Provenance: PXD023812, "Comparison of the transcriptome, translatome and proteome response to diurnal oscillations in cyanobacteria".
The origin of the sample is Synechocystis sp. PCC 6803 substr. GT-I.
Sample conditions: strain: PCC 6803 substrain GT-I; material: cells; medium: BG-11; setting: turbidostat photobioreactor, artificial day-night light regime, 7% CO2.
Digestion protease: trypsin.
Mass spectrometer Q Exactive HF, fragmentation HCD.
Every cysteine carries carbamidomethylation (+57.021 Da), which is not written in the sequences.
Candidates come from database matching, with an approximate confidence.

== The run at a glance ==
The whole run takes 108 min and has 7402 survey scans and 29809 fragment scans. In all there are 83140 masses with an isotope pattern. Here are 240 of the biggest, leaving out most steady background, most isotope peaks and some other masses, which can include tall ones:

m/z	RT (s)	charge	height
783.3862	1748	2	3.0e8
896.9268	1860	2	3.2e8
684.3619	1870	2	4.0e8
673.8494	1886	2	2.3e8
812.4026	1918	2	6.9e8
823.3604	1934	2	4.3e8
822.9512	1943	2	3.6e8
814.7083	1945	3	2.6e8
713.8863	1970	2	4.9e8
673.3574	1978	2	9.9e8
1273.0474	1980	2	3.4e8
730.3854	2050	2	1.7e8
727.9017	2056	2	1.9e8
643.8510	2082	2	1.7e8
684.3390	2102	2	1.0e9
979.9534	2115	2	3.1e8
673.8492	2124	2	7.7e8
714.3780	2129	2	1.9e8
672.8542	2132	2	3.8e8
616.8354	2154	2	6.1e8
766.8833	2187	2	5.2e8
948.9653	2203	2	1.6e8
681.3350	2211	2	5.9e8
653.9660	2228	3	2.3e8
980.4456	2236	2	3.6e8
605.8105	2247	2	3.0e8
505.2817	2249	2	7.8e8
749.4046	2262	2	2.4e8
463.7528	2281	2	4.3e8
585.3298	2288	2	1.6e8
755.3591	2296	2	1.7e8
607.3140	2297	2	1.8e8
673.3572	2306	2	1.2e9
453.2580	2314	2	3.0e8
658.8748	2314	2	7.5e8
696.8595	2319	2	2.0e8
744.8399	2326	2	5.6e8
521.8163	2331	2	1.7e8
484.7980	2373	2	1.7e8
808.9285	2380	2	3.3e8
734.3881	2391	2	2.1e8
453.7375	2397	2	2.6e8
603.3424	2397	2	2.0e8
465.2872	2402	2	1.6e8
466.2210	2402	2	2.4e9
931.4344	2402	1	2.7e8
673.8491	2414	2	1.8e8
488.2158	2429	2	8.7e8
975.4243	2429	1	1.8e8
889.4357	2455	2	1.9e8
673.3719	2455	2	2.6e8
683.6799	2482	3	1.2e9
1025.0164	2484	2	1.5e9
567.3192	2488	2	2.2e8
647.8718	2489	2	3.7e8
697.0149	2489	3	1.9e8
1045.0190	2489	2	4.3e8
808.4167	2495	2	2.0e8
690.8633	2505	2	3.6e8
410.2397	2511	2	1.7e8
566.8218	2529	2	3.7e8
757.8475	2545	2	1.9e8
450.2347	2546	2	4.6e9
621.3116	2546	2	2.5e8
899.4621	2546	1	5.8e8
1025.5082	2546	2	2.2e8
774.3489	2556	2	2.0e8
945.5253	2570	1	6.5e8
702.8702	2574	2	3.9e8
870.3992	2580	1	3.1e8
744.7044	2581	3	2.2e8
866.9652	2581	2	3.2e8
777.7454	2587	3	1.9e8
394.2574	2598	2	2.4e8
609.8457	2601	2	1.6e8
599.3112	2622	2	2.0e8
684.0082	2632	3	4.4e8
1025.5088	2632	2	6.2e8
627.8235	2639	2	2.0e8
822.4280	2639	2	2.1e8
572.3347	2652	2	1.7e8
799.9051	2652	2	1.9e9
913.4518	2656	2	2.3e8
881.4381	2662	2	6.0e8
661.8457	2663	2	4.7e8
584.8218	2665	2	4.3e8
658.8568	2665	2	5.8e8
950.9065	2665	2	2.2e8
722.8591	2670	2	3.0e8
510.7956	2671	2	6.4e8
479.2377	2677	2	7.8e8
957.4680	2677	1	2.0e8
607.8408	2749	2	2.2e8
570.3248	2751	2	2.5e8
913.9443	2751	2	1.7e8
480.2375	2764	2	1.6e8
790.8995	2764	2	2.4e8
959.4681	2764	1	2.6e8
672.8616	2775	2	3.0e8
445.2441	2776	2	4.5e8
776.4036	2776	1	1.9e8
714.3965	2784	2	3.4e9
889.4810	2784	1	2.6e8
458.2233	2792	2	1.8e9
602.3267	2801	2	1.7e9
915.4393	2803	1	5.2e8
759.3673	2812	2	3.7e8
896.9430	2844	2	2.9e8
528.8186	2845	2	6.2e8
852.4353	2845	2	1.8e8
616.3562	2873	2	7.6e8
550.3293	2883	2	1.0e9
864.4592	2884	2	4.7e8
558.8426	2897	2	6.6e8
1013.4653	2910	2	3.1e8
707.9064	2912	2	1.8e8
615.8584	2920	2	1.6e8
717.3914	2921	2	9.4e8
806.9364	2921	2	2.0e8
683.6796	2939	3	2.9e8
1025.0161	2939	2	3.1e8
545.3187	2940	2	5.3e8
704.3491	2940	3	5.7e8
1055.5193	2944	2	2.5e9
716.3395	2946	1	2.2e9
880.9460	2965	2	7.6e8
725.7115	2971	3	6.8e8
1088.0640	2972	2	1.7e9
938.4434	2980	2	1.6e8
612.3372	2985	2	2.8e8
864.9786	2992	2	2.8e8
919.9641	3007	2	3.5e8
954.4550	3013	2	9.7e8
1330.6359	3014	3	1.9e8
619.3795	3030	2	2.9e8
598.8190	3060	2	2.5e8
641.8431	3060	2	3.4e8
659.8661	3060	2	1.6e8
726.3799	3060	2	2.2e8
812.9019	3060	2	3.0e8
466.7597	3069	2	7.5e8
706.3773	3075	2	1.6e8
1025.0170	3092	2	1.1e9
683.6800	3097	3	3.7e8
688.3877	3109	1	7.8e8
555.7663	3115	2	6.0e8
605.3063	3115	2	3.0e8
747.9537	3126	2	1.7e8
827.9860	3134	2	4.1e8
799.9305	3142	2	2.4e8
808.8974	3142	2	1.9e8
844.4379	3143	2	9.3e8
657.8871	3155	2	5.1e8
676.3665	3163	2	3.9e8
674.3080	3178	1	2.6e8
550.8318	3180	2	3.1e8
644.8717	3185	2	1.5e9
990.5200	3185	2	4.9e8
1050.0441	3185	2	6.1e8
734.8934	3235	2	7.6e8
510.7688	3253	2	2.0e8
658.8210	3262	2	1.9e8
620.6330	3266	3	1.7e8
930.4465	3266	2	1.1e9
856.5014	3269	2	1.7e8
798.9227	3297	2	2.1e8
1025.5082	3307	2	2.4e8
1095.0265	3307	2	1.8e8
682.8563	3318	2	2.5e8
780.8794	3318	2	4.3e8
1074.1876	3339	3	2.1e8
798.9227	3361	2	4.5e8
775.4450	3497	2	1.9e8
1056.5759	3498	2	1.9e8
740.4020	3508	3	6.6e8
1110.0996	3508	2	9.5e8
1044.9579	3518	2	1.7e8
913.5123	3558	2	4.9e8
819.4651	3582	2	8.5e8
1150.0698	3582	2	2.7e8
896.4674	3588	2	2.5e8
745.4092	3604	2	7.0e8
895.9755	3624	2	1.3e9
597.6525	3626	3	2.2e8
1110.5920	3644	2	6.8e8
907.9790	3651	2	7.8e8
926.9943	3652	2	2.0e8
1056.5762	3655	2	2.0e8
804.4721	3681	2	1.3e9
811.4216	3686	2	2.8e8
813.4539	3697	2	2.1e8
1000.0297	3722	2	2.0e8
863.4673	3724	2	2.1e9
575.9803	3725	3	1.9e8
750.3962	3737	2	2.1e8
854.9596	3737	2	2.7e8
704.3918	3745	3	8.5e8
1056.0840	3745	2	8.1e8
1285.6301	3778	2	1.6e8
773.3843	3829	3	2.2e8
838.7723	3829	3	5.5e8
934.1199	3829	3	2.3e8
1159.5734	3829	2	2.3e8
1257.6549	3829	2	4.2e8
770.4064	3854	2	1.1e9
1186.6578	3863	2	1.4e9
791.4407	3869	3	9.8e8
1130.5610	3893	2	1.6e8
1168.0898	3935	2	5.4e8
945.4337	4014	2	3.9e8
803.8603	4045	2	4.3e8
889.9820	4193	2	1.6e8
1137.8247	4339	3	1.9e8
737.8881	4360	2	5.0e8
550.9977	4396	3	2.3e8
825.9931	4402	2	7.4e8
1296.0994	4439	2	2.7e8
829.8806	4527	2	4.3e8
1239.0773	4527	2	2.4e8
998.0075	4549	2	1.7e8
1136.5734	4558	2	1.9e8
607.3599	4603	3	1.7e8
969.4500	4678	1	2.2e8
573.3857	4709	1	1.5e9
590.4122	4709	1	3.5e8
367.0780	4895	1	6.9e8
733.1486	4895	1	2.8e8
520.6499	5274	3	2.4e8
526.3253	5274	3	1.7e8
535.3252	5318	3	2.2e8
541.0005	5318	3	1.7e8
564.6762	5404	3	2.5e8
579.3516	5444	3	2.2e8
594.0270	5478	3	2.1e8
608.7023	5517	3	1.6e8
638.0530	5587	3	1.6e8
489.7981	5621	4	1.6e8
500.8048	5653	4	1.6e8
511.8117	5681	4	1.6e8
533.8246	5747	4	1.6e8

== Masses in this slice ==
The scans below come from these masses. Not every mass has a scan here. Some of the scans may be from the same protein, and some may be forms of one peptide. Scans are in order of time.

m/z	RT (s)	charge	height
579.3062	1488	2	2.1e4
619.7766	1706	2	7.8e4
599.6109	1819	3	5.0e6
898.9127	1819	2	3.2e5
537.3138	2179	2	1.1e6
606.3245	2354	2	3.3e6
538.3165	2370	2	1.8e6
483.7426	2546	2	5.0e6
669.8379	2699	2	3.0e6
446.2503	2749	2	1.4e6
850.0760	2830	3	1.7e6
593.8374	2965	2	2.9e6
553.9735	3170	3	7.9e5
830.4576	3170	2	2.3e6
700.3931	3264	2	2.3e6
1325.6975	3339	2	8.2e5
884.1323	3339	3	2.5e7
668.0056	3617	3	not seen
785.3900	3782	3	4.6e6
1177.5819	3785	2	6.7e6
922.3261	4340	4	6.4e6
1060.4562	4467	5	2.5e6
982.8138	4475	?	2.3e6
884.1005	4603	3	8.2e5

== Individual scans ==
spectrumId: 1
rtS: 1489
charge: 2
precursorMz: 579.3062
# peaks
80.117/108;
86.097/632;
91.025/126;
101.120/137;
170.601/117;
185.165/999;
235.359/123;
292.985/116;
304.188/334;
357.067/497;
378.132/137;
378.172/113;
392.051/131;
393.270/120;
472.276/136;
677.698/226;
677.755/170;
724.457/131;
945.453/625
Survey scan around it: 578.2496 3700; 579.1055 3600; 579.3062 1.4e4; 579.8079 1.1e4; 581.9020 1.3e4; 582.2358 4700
Proposed sequence: VISGEEAPEVK (0.60); or other (0.40)
Fragment annotation: 86.10 (immonium L/I), 185.17 (a2), 472.28 (y4), 945.45 (y9)

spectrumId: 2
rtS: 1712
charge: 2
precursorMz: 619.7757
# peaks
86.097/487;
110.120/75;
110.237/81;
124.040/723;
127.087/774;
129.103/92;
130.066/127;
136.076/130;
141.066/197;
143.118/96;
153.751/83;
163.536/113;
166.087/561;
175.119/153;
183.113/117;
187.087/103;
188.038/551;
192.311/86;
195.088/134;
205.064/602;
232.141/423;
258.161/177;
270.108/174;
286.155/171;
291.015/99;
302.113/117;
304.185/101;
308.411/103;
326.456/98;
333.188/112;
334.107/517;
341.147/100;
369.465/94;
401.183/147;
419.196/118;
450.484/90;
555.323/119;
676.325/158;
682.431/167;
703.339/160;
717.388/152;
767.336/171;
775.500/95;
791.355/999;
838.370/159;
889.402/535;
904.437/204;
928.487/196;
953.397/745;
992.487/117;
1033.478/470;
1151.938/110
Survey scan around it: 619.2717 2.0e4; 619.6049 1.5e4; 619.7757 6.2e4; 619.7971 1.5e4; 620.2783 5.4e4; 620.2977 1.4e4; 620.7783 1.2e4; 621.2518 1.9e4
Proposed sequence: GM(ox)EIDSEIDGR with an M+1 precursor (0.80); or other (0.20)
Fragment annotation: 86.10 (immonium L/I), 141.07 (b2-CH4SO), 175.12 (y1), 205.06 (b2), 232.14 (y2), 270.11 (b3-CH4SO), 334.11 (b3), 676.33 (y6), 791.36 (y7), 904.44 (y8), 1033.48 (y9)

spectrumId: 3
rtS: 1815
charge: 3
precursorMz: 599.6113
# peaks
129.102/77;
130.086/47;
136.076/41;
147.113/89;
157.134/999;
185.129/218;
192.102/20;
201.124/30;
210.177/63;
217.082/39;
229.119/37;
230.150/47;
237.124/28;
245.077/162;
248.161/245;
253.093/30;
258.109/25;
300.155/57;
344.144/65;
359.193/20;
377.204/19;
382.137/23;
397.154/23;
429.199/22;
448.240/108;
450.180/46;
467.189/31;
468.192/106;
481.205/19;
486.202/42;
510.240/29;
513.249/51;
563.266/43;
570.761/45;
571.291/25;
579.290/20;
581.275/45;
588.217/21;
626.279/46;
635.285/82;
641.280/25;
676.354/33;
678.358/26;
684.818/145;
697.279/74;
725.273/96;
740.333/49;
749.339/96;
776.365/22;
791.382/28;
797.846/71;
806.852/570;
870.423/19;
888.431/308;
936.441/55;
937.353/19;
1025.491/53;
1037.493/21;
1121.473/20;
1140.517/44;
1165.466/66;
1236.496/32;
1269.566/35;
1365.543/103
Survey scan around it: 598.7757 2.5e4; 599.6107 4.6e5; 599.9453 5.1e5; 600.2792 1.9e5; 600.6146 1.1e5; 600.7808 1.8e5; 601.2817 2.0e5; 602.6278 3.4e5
Proposed sequence: AIDEVEDHPDLDAETK (0.99)
Fragment annotation: 129.10 (y1-H2O), 130.09 (y1-NH3), 147.11 (y1), 157.13 (a2), 185.13 (b2), 201.12 (int(ID-CO)), 217.08 (int(DE-CO)), 229.12 (int(ID)), 230.15 (y2-H2O), 245.08 (int(DE)), 248.16 (y2), 253.09 (int(DH)), 300.16 (b3), 344.14 (int(DEV)), 359.19 (y3-H2O), 377.20 (y3), 382.14 (int(EDH)), 429.20 (b4), 448.24 (y4), 481.21 (int(VEDH)), 513.25 (y9 2+), 563.27 (y5), 570.76 (y10 2+), 626.28 (y11-H2O 2+), 635.29 (y11 2+), 641.28 (int(PDLDAE)), 676.35 (y6), 684.82 (y12 2+), 740.33 (y13-H2O 2+), 749.34 (y13 2+), 791.38 (y7), 797.85 (y14-H2O 2+), 806.85 (y14 2+), 870.42 (y8-H2O), 888.43 (y8), 1025.49 (y9), 1121.47 (b10), 1140.52 (y10), 1269.57 (y11)

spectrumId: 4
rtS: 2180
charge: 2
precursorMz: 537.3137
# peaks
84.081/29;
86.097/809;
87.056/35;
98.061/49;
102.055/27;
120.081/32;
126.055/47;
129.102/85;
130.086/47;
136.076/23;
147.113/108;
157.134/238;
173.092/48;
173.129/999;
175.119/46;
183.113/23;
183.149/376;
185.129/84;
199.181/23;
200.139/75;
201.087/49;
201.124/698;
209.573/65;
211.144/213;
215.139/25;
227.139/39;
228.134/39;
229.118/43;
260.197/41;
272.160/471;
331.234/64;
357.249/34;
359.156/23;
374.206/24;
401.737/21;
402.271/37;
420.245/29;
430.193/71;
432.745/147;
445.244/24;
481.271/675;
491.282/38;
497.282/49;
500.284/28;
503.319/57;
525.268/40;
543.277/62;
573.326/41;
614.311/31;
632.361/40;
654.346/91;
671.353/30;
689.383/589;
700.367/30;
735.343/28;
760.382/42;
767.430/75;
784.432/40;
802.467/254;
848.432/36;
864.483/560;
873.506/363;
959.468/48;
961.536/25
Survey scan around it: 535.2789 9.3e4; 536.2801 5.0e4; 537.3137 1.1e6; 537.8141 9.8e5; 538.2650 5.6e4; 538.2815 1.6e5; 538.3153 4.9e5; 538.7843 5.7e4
Proposed sequence: SLAIGETAALK (0.99)
Fragment annotation: 84.08 (immonium K-NH3), 86.10 (immonium L/I), 102.06 (immonium E), 129.10 (y1-H2O), 130.09 (y1-NH3), 147.11 (y1), 157.13 (int(LA-CO)), 173.09 (int(TA)), 173.13 (a2), 183.11 (b2-H2O), 185.13 (int(LA)), 201.12 (b2), 260.20 (y2), 272.16 (b3), 331.23 (y3), 359.16 (int(GETA)), 401.74 (y8 2+), 402.27 (y4), 503.32 (y5), 632.36 (y6), 654.35 (b7-H2O), 689.38 (y7), 802.47 (y8), 873.51 (y9)

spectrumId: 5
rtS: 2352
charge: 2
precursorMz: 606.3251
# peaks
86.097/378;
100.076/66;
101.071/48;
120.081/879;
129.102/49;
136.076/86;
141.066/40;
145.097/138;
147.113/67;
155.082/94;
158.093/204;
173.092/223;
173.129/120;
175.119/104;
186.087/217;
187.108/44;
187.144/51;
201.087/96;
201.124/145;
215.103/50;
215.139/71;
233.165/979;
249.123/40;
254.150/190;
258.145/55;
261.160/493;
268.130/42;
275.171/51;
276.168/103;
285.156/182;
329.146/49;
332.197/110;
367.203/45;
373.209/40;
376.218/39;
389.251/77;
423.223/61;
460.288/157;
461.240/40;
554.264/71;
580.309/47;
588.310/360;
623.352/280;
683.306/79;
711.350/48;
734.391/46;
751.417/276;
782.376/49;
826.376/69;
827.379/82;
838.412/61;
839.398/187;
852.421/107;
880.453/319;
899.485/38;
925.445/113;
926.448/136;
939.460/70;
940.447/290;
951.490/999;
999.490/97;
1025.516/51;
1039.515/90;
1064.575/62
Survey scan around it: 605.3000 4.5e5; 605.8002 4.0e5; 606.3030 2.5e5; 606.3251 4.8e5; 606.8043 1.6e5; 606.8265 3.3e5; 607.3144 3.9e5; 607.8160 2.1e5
Proposed sequence: FLAEQYAITR (0.99)
Fragment annotation: 86.10 (immonium L/I), 101.07 (immonium Q), 120.08 (immonium F), 136.08 (immonium Y), 158.09 (y1-NH3), 173.09 (int(AE-CO)), 175.12 (y1), 201.09 (int(AE)), 233.17 (a2), 261.16 (b2), 276.17 (y2), 329.15 (int(AEQ)), 332.20 (b3), 367.20 (y6-H2O 2+), 389.25 (y3), 460.29 (y4), 461.24 (b4), 623.35 (y5), 734.39 (y6-NH3), 751.42 (y6), 880.45 (y7), 951.49 (y8), 1064.58 (y9)
Probable second peptide in the scan: LTFTYPASTGR, charge 2, m/z 607.31; its peaks: 215.14 (b2), 588.31 (y6), 852.42 (y8), 999.49 (y9), 1039.52 (b10)

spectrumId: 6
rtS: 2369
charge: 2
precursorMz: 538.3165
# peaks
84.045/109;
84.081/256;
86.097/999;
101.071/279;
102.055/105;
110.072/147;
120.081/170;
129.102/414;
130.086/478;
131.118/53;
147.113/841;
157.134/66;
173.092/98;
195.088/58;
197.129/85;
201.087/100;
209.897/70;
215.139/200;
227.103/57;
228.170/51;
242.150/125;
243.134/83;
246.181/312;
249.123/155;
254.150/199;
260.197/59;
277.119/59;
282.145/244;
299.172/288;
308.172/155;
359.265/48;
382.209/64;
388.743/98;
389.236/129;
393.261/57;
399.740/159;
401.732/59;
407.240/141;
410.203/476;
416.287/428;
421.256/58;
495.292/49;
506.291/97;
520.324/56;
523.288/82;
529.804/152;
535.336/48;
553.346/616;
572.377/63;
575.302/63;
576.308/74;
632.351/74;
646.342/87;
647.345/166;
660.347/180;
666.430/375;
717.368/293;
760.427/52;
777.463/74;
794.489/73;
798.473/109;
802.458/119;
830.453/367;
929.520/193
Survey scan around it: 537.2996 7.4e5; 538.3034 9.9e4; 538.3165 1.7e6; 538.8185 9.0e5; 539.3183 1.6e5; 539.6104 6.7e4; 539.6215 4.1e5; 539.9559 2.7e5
Proposed sequence: (pyro)-QGLQIHGIVK (0.99)
Fragment annotation: 84.05 (a1), 84.08 (immonium K-NH3), 86.10 (immonium L/I), 101.07 (immonium Q), 110.07 (immonium H), 129.10 (y1-H2O), 130.09 (y1-NH3), 147.11 (y1), 195.09 (int(HG)), 228.17 (y2-H2O), 242.15 (int(LQ)), 246.18 (y2), 254.15 (a3), 282.15 (b3), 299.17 (int(GLQ)), 308.17 (int(IHG)), 359.27 (y3), 382.21 (a4), 389.24 (y7-NH3 2+), 407.24 (int(HGIV)), 410.20 (b4), 416.29 (y4), 421.26 (int(IHGI)), 495.29 (a5), 523.29 (b5), 529.80 (parent-NH3 2+), 553.35 (y5), 632.35 (a6), 660.35 (b6), 666.43 (y6), 717.37 (b7), 777.46 (y7-NH3), 794.49 (y7), 802.46 (a8), 830.45 (b8), 929.52 (b9)

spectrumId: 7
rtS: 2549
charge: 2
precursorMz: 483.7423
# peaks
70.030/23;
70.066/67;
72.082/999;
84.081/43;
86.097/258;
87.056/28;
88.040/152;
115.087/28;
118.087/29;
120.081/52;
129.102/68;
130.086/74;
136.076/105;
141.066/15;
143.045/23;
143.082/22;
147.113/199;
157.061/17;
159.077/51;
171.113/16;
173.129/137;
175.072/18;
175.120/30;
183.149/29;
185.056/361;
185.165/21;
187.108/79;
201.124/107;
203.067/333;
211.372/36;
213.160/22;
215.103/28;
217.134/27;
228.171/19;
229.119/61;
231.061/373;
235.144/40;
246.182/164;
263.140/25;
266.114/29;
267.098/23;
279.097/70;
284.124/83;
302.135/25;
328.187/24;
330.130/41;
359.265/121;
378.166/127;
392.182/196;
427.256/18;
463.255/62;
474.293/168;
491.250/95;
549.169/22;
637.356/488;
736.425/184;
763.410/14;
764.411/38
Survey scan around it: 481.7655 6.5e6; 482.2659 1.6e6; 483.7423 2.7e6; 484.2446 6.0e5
Proposed sequence: DDVYDLVK (0.99)
Fragment annotation: 72.08 (immonium V), 84.08 (immonium K-NH3), 86.10 (immonium L/I), 88.04 (a1), 129.10 (y1-H2O), 130.09 (y1-NH3), 136.08 (immonium Y), 147.11 (y1), 185.17 (int(LV-CO)), 187.11 (int(DV-CO)), 201.12 (int(DL-CO)), 203.07 (a2), 213.16 (int(LV)), 215.10 (int(DV)), 228.17 (y2-H2O), 229.12 (int(DL)), 231.06 (b2), 235.14 (int(VY-CO)), 246.18 (y2), 263.14 (int(VY)), 279.10 (int(YD)), 302.14 (a3), 328.19 (int(DLV)), 330.13 (b3), 359.27 (y3), 378.17 (int(DVY)), 392.18 (int(YDL)), 474.29 (y4), 491.25 (int(VYDL)), 637.36 (y5), 736.43 (y6)

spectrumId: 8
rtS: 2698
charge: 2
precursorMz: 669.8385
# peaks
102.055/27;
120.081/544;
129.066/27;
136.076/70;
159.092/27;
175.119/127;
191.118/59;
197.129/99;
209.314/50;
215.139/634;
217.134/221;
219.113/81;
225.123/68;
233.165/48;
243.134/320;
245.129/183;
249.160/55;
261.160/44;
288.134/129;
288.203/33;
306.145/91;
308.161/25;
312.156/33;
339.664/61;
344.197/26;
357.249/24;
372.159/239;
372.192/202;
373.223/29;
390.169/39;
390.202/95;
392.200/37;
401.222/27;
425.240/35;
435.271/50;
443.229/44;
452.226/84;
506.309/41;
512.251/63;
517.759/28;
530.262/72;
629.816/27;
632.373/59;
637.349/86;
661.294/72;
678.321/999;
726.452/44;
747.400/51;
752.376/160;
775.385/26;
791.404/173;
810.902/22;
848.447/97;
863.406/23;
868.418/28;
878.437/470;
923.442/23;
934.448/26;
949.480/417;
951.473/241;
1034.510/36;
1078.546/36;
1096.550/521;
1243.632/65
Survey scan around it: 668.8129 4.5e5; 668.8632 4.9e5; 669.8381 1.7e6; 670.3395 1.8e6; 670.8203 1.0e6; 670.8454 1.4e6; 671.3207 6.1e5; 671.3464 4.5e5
Proposed sequence: EIFASLPEYNR (0.99)
Fragment annotation: 102.06 (a1), 120.08 (immonium F), 136.08 (immonium Y), 175.12 (y1), 191.12 (int(FA-CO)), 215.14 (a2), 219.11 (int(FA)), 225.12 (b2-H2O), 233.17 (int(IF-CO)), 243.13 (b2), 261.16 (int(IF)), 288.13 (int(FAS-H2O)), 306.15 (int(FAS)), 339.66 (y5 2+), 372.19 (b3-H2O), 390.20 (b3), 443.23 (b4-H2O), 452.23 (y3), 530.26 (b5-H2O), 661.29 (y5-NH3), 678.32 (y5), 791.40 (y6), 878.44 (y7), 949.48 (y8), 1096.55 (y9)
Probable second peptide in the scan: ELM(ox)AQDMAFIR, charge 2, m/z 670.82; its peaks: 288.20 (y2), 390.17 (b3), 435.27 (y3), 506.31 (y4), 637.35 (y5), 752.38 (y6), 951.47 (y8)

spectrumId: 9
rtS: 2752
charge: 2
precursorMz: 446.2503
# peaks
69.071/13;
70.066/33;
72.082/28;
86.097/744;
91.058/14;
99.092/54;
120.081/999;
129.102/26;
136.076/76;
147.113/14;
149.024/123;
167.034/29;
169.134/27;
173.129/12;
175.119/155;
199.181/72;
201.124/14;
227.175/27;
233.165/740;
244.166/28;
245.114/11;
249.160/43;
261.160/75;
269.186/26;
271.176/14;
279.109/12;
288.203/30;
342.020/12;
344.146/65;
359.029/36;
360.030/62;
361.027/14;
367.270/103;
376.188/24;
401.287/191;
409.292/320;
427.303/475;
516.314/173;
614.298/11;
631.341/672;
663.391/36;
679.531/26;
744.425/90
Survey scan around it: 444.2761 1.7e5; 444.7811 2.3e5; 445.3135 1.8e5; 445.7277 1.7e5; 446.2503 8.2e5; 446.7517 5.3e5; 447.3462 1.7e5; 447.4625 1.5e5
Proposed sequence: FIDDLIR (0.99)
Fragment annotation: 86.10 (immonium L/I), 120.08 (immonium F), 175.12 (y1), 199.18 (int(LI-CO)), 227.18 (int(LI)), 233.17 (a2), 261.16 (b2), 271.18 (y2-NH3), 288.20 (y2), 344.15 (int(IDD)), 376.19 (b3), 401.29 (y3), 516.31 (y4), 631.34 (y5), 744.43 (y6)

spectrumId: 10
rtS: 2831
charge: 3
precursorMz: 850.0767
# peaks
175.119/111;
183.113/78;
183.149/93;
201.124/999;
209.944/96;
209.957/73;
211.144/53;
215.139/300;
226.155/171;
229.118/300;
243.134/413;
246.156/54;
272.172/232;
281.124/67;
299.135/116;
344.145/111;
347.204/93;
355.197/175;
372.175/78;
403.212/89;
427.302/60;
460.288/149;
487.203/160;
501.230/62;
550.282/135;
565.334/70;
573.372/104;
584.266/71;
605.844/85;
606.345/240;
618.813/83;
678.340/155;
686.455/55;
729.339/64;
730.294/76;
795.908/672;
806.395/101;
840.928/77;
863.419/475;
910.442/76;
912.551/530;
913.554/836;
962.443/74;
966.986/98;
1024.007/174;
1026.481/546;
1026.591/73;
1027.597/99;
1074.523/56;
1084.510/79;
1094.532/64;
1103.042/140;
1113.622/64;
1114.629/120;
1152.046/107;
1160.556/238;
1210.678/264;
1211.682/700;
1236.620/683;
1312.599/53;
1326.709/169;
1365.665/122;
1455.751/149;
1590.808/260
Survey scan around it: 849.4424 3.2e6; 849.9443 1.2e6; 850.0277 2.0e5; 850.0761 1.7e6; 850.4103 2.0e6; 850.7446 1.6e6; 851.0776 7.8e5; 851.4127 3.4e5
Proposed sequence: DLN(deam)GTNLNDPKEPIYGQQFMPR (0.99)
Fragment annotation: 175.12 (y1), 183.15 (int(PI-CO)), 201.12 (a2), 211.14 (int(PI)), 226.16 (int(PK)), 229.12 (b2), 272.17 (y2), 344.15 (b3), 355.20 (int(PKE)), 403.21 (y3), 550.28 (y4), 565.33 (int(PKEPI)), 618.81 (y10 2+), 678.34 (y5), 729.34 (b7), 795.91 (y13 2+), 806.40 (y6), 863.42 (y7), 910.44 (y15 2+), 966.99 (y16 2+), 1024.01 (y17 2+), 1026.48 (y8), 1074.52 (y18 2+), 1094.53 (y19-NH3 2+), 1103.04 (y19 2+), 1152.05 (y20-NH3 2+), 1160.56 (y20 2+), 1236.62 (y10), 1312.60 (b12), 1365.67 (y11), 1590.81 (y13)

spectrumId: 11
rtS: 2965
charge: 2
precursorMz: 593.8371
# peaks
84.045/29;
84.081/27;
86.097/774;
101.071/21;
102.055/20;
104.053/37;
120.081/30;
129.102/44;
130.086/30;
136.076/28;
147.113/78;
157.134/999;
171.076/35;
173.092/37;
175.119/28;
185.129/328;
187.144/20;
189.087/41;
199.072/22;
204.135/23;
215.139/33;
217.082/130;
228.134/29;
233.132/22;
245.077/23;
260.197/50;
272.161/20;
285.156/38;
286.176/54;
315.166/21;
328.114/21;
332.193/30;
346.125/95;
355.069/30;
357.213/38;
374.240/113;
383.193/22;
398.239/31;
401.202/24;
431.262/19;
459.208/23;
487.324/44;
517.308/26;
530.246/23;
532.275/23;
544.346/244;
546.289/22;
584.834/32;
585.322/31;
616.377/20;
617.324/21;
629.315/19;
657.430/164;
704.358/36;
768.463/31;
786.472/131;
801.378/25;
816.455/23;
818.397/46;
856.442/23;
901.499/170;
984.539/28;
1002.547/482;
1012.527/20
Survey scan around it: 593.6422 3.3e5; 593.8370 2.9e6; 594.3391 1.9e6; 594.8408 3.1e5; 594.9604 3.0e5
Proposed sequence: AITDELGLNLK (0.99)
Fragment annotation: 84.05 (immonium E-H2O), 84.08 (immonium K-NH3), 86.10 (immonium L/I), 102.06 (immonium E), 129.10 (y1-H2O), 130.09 (y1-NH3), 147.11 (y1), 157.13 (a2), 185.13 (b2), 187.14 (int(IT-CO)), 189.09 (int(TD-CO)), 199.07 (int(TD-H2O)), 215.14 (int(IT)), 217.08 (int(TD)), 228.13 (int(LN)), 245.08 (int(DE)), 260.20 (y2), 285.16 (int(GLN)), 286.18 (b3), 328.11 (int(TDE-H2O)), 346.13 (int(TDE)), 357.21 (y3-NH3), 374.24 (y3), 383.19 (b4-H2O), 398.24 (int(LGLN)), 401.20 (b4), 459.21 (int(ITDE)), 487.32 (y4), 530.25 (b5), 544.35 (y5), 584.83 (parent-H2O 2+), 585.32 (parent-NH3 2+), 657.43 (y6), 768.46 (y7-H2O), 786.47 (y7), 901.50 (y8), 984.54 (y9-H2O), 1002.55 (y9)

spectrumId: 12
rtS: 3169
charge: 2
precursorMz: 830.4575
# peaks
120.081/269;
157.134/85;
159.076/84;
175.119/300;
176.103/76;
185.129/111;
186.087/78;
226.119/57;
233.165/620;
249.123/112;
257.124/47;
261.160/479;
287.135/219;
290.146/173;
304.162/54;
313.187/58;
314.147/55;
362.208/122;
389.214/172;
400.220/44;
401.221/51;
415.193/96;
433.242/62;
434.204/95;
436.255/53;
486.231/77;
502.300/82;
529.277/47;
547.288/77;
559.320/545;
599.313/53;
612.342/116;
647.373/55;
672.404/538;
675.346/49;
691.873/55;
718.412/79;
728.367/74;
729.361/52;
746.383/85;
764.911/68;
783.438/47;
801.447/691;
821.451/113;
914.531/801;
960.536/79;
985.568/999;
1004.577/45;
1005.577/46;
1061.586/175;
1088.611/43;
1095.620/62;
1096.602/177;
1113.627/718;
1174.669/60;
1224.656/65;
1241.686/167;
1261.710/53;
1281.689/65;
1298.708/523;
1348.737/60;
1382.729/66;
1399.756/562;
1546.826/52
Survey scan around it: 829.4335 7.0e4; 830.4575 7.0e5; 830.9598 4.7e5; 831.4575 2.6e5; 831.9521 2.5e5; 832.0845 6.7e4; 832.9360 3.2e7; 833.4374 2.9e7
Proposed sequence: IFTGQQALELGLVDR (0.99)
Fragment annotation: 120.08 (immonium F), 157.13 (int(AL-CO)), 159.08 (int(TG)), 175.12 (y1), 185.13 (int(AL)), 186.09 (int(GQ)), 233.17 (a2), 249.12 (int(FT)), 257.12 (int(QQ)), 261.16 (b2), 287.14 (int(TGQ)), 290.15 (y2), 313.19 (int(QAL)), 314.15 (int(GQQ)), 362.21 (b3), 389.21 (y3), 415.19 (int(TGQQ)), 434.20 (int(FTGQ)), 502.30 (y4), 529.28 (b5-H2O), 547.29 (b5), 559.32 (y5), 612.34 (y11-H2O 2+), 672.40 (y6), 675.35 (b6), 691.87 (y13-NH3 2+), 728.37 (b7-H2O), 729.36 (b7-NH3), 746.38 (b7), 764.91 (y14-H2O 2+), 783.44 (y7-H2O), 801.45 (y7), 821.45 (parent-H2O 2+), 914.53 (y8), 985.57 (y9), 1095.62 (y10-H2O), 1096.60 (y10-NH3), 1113.63 (y10), 1224.66 (y11-NH3), 1241.69 (y11), 1281.69 (y12-NH3), 1298.71 (y12), 1382.73 (y13-NH3), 1399.76 (y13), 1546.83 (y14)

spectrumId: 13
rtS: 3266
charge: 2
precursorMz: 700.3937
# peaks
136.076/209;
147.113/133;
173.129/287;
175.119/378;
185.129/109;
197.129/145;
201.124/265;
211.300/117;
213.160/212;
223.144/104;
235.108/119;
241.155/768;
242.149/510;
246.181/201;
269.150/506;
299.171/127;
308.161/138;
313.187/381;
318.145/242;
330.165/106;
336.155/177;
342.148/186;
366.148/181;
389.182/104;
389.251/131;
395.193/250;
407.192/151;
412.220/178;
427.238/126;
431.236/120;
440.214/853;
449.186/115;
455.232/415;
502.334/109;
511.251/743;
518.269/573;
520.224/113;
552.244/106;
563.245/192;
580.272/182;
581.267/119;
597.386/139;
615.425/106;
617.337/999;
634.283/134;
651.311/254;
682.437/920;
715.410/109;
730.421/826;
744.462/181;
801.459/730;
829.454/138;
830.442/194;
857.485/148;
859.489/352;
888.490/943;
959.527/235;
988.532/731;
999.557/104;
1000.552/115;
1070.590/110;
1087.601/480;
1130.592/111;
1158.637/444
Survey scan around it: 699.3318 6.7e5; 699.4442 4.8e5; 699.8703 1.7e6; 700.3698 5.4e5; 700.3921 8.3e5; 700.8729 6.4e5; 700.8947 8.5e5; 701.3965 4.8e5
Proposed sequence: GAIAVEDELLTLR (0.99)
Fragment annotation: 175.12 (y1), 242.15 (b3), 313.19 (b4), 389.25 (y3), 502.33 (y4), 615.43 (y5), 744.46 (y6), 859.49 (y7), 988.53 (y8), 1087.60 (y9), 1158.64 (y10)

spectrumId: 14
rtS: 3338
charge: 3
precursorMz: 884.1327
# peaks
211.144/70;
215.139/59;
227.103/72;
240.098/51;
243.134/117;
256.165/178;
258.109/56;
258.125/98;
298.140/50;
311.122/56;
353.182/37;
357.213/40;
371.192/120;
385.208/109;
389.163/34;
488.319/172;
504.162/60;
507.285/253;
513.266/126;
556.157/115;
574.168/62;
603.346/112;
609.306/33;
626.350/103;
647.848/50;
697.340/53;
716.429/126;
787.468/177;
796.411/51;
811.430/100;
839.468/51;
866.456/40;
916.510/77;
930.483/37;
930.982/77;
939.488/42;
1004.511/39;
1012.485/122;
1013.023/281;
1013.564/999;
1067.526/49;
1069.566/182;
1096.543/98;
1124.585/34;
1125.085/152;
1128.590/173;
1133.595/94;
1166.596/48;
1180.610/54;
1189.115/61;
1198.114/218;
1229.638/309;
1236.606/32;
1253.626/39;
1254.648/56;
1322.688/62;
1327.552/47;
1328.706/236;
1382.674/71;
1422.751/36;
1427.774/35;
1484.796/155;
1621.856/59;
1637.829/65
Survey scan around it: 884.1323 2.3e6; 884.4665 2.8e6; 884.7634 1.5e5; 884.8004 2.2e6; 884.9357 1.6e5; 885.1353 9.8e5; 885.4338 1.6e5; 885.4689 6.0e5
Proposed sequence: AAIEQIFQQHGVVTDPEAIDTLVR (0.99)
Fragment annotation: 215.14 (int(TL)), 227.10 (int(PE)), 240.10 (int(EQ-H2O)), 243.13 (int(IE)), 256.17 (b3), 258.11 (int(EQ)), 298.14 (int(PEA)), 353.18 (int(IEQ-H2O)), 357.21 (a4), 371.19 (int(IEQ)), 385.21 (b4), 488.32 (y4), 507.29 (y9 2+), 513.27 (b5), 603.35 (y5), 626.35 (b6), 716.43 (y6), 787.47 (y7), 811.43 (y15 2+), 866.46 (y16-H2O 2+), 916.51 (y8), 930.48 (y17-H2O 2+), 930.98 (y17-NH3 2+), 939.49 (y17 2+), 1004.51 (y18-NH3 2+), 1013.02 (y18 2+), 1013.56 (y9), 1069.57 (y19 2+), 1124.59 (y20-H2O 2+), 1125.09 (y20-NH3 2+), 1128.59 (y10), 1133.60 (y20 2+), 1166.60 (b10), 1189.12 (b22 2+), 1198.11 (y21 2+), 1229.64 (y11), 1254.65 (y22 2+), 1322.69 (b12), 1328.71 (y12), 1427.77 (y13), 1484.80 (y14), 1621.86 (y15), 1637.83 (b15)

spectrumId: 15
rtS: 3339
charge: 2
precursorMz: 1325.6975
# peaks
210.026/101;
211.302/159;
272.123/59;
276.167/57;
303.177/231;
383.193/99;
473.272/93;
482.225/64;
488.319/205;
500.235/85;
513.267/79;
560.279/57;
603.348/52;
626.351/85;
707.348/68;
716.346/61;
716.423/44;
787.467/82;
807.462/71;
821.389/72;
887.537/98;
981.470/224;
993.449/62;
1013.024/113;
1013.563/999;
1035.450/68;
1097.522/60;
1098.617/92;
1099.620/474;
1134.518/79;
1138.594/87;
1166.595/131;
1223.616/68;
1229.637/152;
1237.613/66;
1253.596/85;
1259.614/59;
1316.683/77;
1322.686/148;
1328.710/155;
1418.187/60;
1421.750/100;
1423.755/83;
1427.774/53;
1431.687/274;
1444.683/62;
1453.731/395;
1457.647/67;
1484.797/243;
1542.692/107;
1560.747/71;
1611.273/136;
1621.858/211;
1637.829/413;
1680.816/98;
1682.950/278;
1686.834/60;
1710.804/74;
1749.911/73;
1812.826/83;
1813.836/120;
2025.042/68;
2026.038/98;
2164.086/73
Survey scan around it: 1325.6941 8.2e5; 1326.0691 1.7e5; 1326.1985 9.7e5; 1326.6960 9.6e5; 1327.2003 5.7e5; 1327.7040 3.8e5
The same neutral mass as scan 14, in a different charge state and at about the same time. Shared peaks include that scan's y7, y9, y11, y12, y13, y14, y15 and y18 2+.
Proposed sequence: AAIEQIFQQHGVVTDPEAIDTLVR (0.99)
Fragment annotation: 488.32 (y4), 513.27 (b5), 603.35 (y5), 626.35 (b6), 716.42 (y6), 787.47 (y7), 1013.02 (y18 2+), 1013.56 (y9), 1138.59 (a10), 1166.60 (b10), 1223.62 (b11), 1229.64 (y11), 1316.68 (parent-H2O 2+), 1322.69 (b12), 1328.71 (y12), 1421.75 (b13), 1427.77 (y13), 1484.80 (y14), 1621.86 (y15), 1637.83 (b15), 1749.91 (y16), 2025.04 (y18), 2026.04 (y18 M+1)

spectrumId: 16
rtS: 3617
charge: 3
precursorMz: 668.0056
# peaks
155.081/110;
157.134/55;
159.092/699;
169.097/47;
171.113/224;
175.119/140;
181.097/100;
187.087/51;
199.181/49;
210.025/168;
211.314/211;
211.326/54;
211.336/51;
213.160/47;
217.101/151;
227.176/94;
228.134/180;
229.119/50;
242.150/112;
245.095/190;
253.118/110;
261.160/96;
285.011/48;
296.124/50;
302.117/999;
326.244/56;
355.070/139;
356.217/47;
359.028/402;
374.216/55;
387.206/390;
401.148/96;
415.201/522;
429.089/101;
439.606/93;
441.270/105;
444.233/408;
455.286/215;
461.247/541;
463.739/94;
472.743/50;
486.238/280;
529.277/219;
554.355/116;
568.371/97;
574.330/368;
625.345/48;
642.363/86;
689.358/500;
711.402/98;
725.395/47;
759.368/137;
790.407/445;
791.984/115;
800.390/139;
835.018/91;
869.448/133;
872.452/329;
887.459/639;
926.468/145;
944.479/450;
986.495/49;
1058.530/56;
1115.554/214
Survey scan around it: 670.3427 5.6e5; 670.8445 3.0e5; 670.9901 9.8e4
Proposed sequence: IPGFNLTEWGPTDLSQAR (0.99)
Fragment annotation: 155.08 (int(PG)), 159.09 (immonium W), 175.12 (y1), 228.13 (int(NL)), 229.12 (int(DL)), 374.22 (y3), 444.23 (y8 2+), 461.25 (y4), 463.74 (y9-H2O 2+), 472.74 (y9 2+), 529.28 (b5), 574.33 (y5), 642.36 (b6), 689.36 (y6), 725.40 (b7-H2O), 790.41 (y7), 869.45 (y8-H2O), 872.45 (b8), 887.46 (y8), 926.47 (y9-H2O), 944.48 (y9), 1058.53 (b9), 1115.55 (b10)

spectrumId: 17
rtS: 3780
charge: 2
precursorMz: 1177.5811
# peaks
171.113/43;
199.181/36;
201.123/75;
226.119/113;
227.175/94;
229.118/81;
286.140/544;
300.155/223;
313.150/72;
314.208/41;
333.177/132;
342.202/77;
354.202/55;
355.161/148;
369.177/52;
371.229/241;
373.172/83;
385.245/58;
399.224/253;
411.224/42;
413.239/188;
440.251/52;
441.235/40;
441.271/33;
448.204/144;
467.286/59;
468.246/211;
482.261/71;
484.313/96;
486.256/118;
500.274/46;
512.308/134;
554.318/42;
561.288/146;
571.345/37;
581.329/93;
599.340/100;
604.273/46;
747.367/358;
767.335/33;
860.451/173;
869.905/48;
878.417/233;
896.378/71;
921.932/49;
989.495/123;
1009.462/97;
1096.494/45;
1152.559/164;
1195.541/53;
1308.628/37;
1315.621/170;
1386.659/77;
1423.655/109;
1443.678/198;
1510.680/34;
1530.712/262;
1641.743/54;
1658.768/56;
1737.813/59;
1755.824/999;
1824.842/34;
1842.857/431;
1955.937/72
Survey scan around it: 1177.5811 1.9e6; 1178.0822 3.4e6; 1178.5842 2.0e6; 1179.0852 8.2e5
Proposed sequence: VADLLSPQSGAYYEIWLDGEK (0.99)
Fragment annotation: 171.11 (b2), 199.18 (int(LL-CO)), 201.12 (int(LS)), 226.12 (int(PQ)), 227.18 (int(LL)), 229.12 (int(DL)), 286.14 (b3), 300.16 (int(ADL)), 313.15 (int(SPQ)), 314.21 (int(LLS)), 333.18 (y3), 342.20 (int(DLL)), 371.23 (a4), 399.22 (b4), 413.24 (int(ADLL)), 448.20 (y4), 484.31 (a5), 512.31 (b5), 561.29 (y5), 571.35 (a6), 581.33 (b6-H2O), 599.34 (b6), 604.27 (int(PQSGAY)), 747.37 (y6), 860.45 (y7), 869.91 (y15-NH3 2+), 878.42 (y15 2+), 921.93 (y16 2+), 989.50 (y8), 1152.56 (y9), 1315.62 (y10), 1386.66 (y11), 1443.68 (y12), 1530.71 (y13), 1641.74 (y14-NH3), 1658.77 (y14), 1737.81 (y15-H2O), 1755.82 (y15), 1824.84 (y16-H2O), 1842.86 (y16), 1955.94 (y17)

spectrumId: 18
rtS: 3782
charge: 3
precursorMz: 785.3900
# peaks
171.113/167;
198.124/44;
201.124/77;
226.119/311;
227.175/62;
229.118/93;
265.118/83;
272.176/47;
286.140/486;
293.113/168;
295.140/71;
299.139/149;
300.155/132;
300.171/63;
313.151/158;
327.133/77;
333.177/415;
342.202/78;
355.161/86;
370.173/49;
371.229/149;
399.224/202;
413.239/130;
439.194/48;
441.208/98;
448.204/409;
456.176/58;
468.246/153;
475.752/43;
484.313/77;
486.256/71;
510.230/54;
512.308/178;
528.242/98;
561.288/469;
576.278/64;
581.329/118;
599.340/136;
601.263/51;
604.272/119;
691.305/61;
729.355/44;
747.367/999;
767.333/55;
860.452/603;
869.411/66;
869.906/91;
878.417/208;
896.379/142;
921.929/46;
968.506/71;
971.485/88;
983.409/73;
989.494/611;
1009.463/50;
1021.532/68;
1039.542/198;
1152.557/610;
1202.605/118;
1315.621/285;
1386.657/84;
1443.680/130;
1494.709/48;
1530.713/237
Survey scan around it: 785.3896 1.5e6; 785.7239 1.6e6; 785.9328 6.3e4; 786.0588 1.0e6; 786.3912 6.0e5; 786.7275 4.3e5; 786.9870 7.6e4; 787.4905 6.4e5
The same neutral mass as scan 17, in a different charge state and at about the same time. The peaks in common include scan 17's y8, y9, y10, y11, y12, y13, y15 2+ and y16 2+.
Proposed sequence: VADLLSPQSGAYYEIWLDGEK (0.99)
Fragment annotation: 171.11 (b2), 198.12 (int(PQ-CO)), 201.12 (int(LS)), 226.12 (int(PQ)), 227.18 (int(LL)), 229.12 (int(DL)), 265.12 (int(YE-CO)), 272.18 (int(IW-CO)), 286.14 (b3), 293.11 (int(YE)), 295.14 (int(SPQ-H2O)), 299.14 (int(YY-CO)), 300.16 (int(ADL)), 300.17 (int(IW)), 313.15 (int(SPQ)), 327.13 (int(YY)), 333.18 (y3), 342.20 (int(DLL)), 370.17 (int(PQSG)), 371.23 (a4), 399.22 (b4), 413.24 (int(ADLL)), 441.21 (int(PQSGA)), 448.20 (y4), 456.18 (int(YYE)), 484.31 (a5), 512.31 (b5), 561.29 (y5), 581.33 (b6-H2O), 599.34 (b6), 604.27 (int(PQSGAY)), 729.36 (y6-H2O), 747.37 (y6), 860.45 (y7), 869.41 (y15-H2O 2+), 869.91 (y15-NH3 2+), 878.42 (y15 2+), 921.93 (y16 2+), 968.51 (b10), 971.49 (y8-H2O), 989.49 (y8), 1021.53 (b11-H2O), 1039.54 (b11), 1152.56 (y9), 1202.61 (b12), 1315.62 (y10), 1386.66 (y11), 1443.68 (y12), 1494.71 (b14), 1530.71 (y13)

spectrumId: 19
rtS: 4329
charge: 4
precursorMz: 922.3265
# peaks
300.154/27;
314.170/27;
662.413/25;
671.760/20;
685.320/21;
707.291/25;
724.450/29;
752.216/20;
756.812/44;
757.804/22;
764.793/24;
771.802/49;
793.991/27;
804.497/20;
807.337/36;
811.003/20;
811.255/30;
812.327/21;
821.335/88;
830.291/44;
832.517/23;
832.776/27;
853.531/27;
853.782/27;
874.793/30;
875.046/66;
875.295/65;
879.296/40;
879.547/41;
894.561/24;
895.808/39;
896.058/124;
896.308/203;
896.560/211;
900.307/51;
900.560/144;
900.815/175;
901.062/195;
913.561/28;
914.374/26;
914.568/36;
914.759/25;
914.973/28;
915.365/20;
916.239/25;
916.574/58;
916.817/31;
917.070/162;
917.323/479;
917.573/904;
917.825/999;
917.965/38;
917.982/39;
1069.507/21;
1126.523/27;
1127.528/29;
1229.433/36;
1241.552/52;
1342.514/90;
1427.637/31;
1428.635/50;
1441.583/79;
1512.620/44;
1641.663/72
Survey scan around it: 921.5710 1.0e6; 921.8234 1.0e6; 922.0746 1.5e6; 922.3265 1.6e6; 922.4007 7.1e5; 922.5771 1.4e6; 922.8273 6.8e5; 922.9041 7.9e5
Proposed sequence: unidentified

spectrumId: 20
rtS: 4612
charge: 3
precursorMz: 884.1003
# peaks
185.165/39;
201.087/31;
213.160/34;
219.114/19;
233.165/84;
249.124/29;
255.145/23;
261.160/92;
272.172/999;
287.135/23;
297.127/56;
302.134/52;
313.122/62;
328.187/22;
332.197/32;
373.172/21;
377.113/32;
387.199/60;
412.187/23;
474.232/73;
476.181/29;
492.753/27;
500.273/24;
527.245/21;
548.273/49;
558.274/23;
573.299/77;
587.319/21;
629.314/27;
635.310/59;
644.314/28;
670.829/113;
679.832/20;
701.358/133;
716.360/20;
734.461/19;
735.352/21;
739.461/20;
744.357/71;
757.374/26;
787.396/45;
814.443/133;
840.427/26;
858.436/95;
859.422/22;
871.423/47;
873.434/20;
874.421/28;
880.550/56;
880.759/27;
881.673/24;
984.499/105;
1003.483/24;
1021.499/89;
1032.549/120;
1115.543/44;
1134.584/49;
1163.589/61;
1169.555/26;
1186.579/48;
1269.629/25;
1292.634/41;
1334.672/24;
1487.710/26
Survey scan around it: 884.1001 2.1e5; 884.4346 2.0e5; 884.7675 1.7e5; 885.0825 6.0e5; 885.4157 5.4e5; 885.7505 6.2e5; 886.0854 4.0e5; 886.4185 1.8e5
Proposed sequence: VLDTAEQNLMATAEMFALQVSDPR (0.99)
Fragment annotation: 185.17 (a2), 201.09 (int(AE)), 213.16 (b2), 219.11 (int(FA)), 255.15 (y2-NH3), 272.17 (y2), 302.13 (int(TAE)), 328.19 (b3), 373.17 (int(ATAE)), 387.20 (y3), 474.23 (y4), 500.27 (b5), 573.30 (y5), 629.31 (b6), 701.36 (y6), 757.37 (b7), 814.44 (y7), 871.42 (b8), 984.50 (b9), 1032.55 (y9), 1115.54 (b10), 1163.59 (y10), 1169.56 (b11-NH3), 1186.58 (b11), 1292.63 (y11), 1487.71 (b14)
Probable second peptide in the scan: FLATDPAAAYITGQTFNVDGGMVM(ox)F, charge 3, m/z 885.08; its peaks: 261.16 (b2), 313.12 (y2), 332.20 (b3), 548.27 (b5), 716.36 (b7), 787.40 (b8), 858.44 (b9), 1021.50 (b10), 1134.58 (b11)

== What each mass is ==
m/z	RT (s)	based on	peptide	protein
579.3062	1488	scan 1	VISGEEAPEVK (uncertain)	sir, if the peptide is right
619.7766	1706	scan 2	GM(ox)EIDSEIDGR with an M+1 precursor (uncertain)	-
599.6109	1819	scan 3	AIDEVEDHPDLDAETK	Sll0513 protein (Q55474)
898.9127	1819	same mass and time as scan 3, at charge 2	AIDEVEDHPDLDAETK	Sll0513 protein (Q55474)
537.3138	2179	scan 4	SLAIGETAALK	Slr2084 protein (P73909)
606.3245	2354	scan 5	FLAEQYAITR	Slr0380 protein (Q55594)
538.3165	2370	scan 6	(pyro)-QGLQIHGIVK	sir
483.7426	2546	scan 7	DDVYDLVK	sir
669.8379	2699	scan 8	EIFASLPEYNR	Sll0487 protein (Q55818)
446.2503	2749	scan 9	FIDDLIR	Slr2084 protein (P73909)
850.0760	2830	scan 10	DLN(deam)GTNLNDPKEPIYGQQFMPR	sir
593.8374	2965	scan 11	AITDELGLNLK	Slr2084 protein (P73909)
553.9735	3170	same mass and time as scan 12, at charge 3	IFTGQQALELGLVDR	slr0021
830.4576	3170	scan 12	IFTGQQALELGLVDR	slr0021
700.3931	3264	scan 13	GAIAVEDELLTLR	Slr0380 protein (Q55594)
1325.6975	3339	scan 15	AAIEQIFQQHGVVTDPEAIDTLVR	sir
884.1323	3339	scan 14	AAIEQIFQQHGVVTDPEAIDTLVR	sir
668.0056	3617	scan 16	IPGFNLTEWGPTDLSQAR	Slr0380 protein (Q55594)
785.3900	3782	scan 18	VADLLSPQSGAYYEIWLDGEK	sir
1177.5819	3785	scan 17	VADLLSPQSGAYYEIWLDGEK	sir
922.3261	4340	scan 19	unknown	-
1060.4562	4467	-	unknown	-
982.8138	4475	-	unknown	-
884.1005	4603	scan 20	VLDTAEQNLMATAEMFALQVSDPR	Slr0380 protein (Q55594)

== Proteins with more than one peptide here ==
- Scans 4, 9 and 11: 3 peptides of Slr2084 protein (slr2084, P73909). These scans cover residues 69-86 and 201-211 of its 221 residues.
- Scans 5, 13, 16 and 20: 4 peptides of Slr0380 protein (slr0380, Q55594). These scans cover residues 137-160, 213-240 and 427-439 of its 459 residues.
- Scans 6, 7, 10, 14, 15, 17 and 18: 5 peptides of Sulfite reductase [ferredoxin] (sir, P72854). These scans cover residues 109-118, 169-189, 206-227, 294-301 and 423-446 of its 635 residues. Scan 1 may belong here too.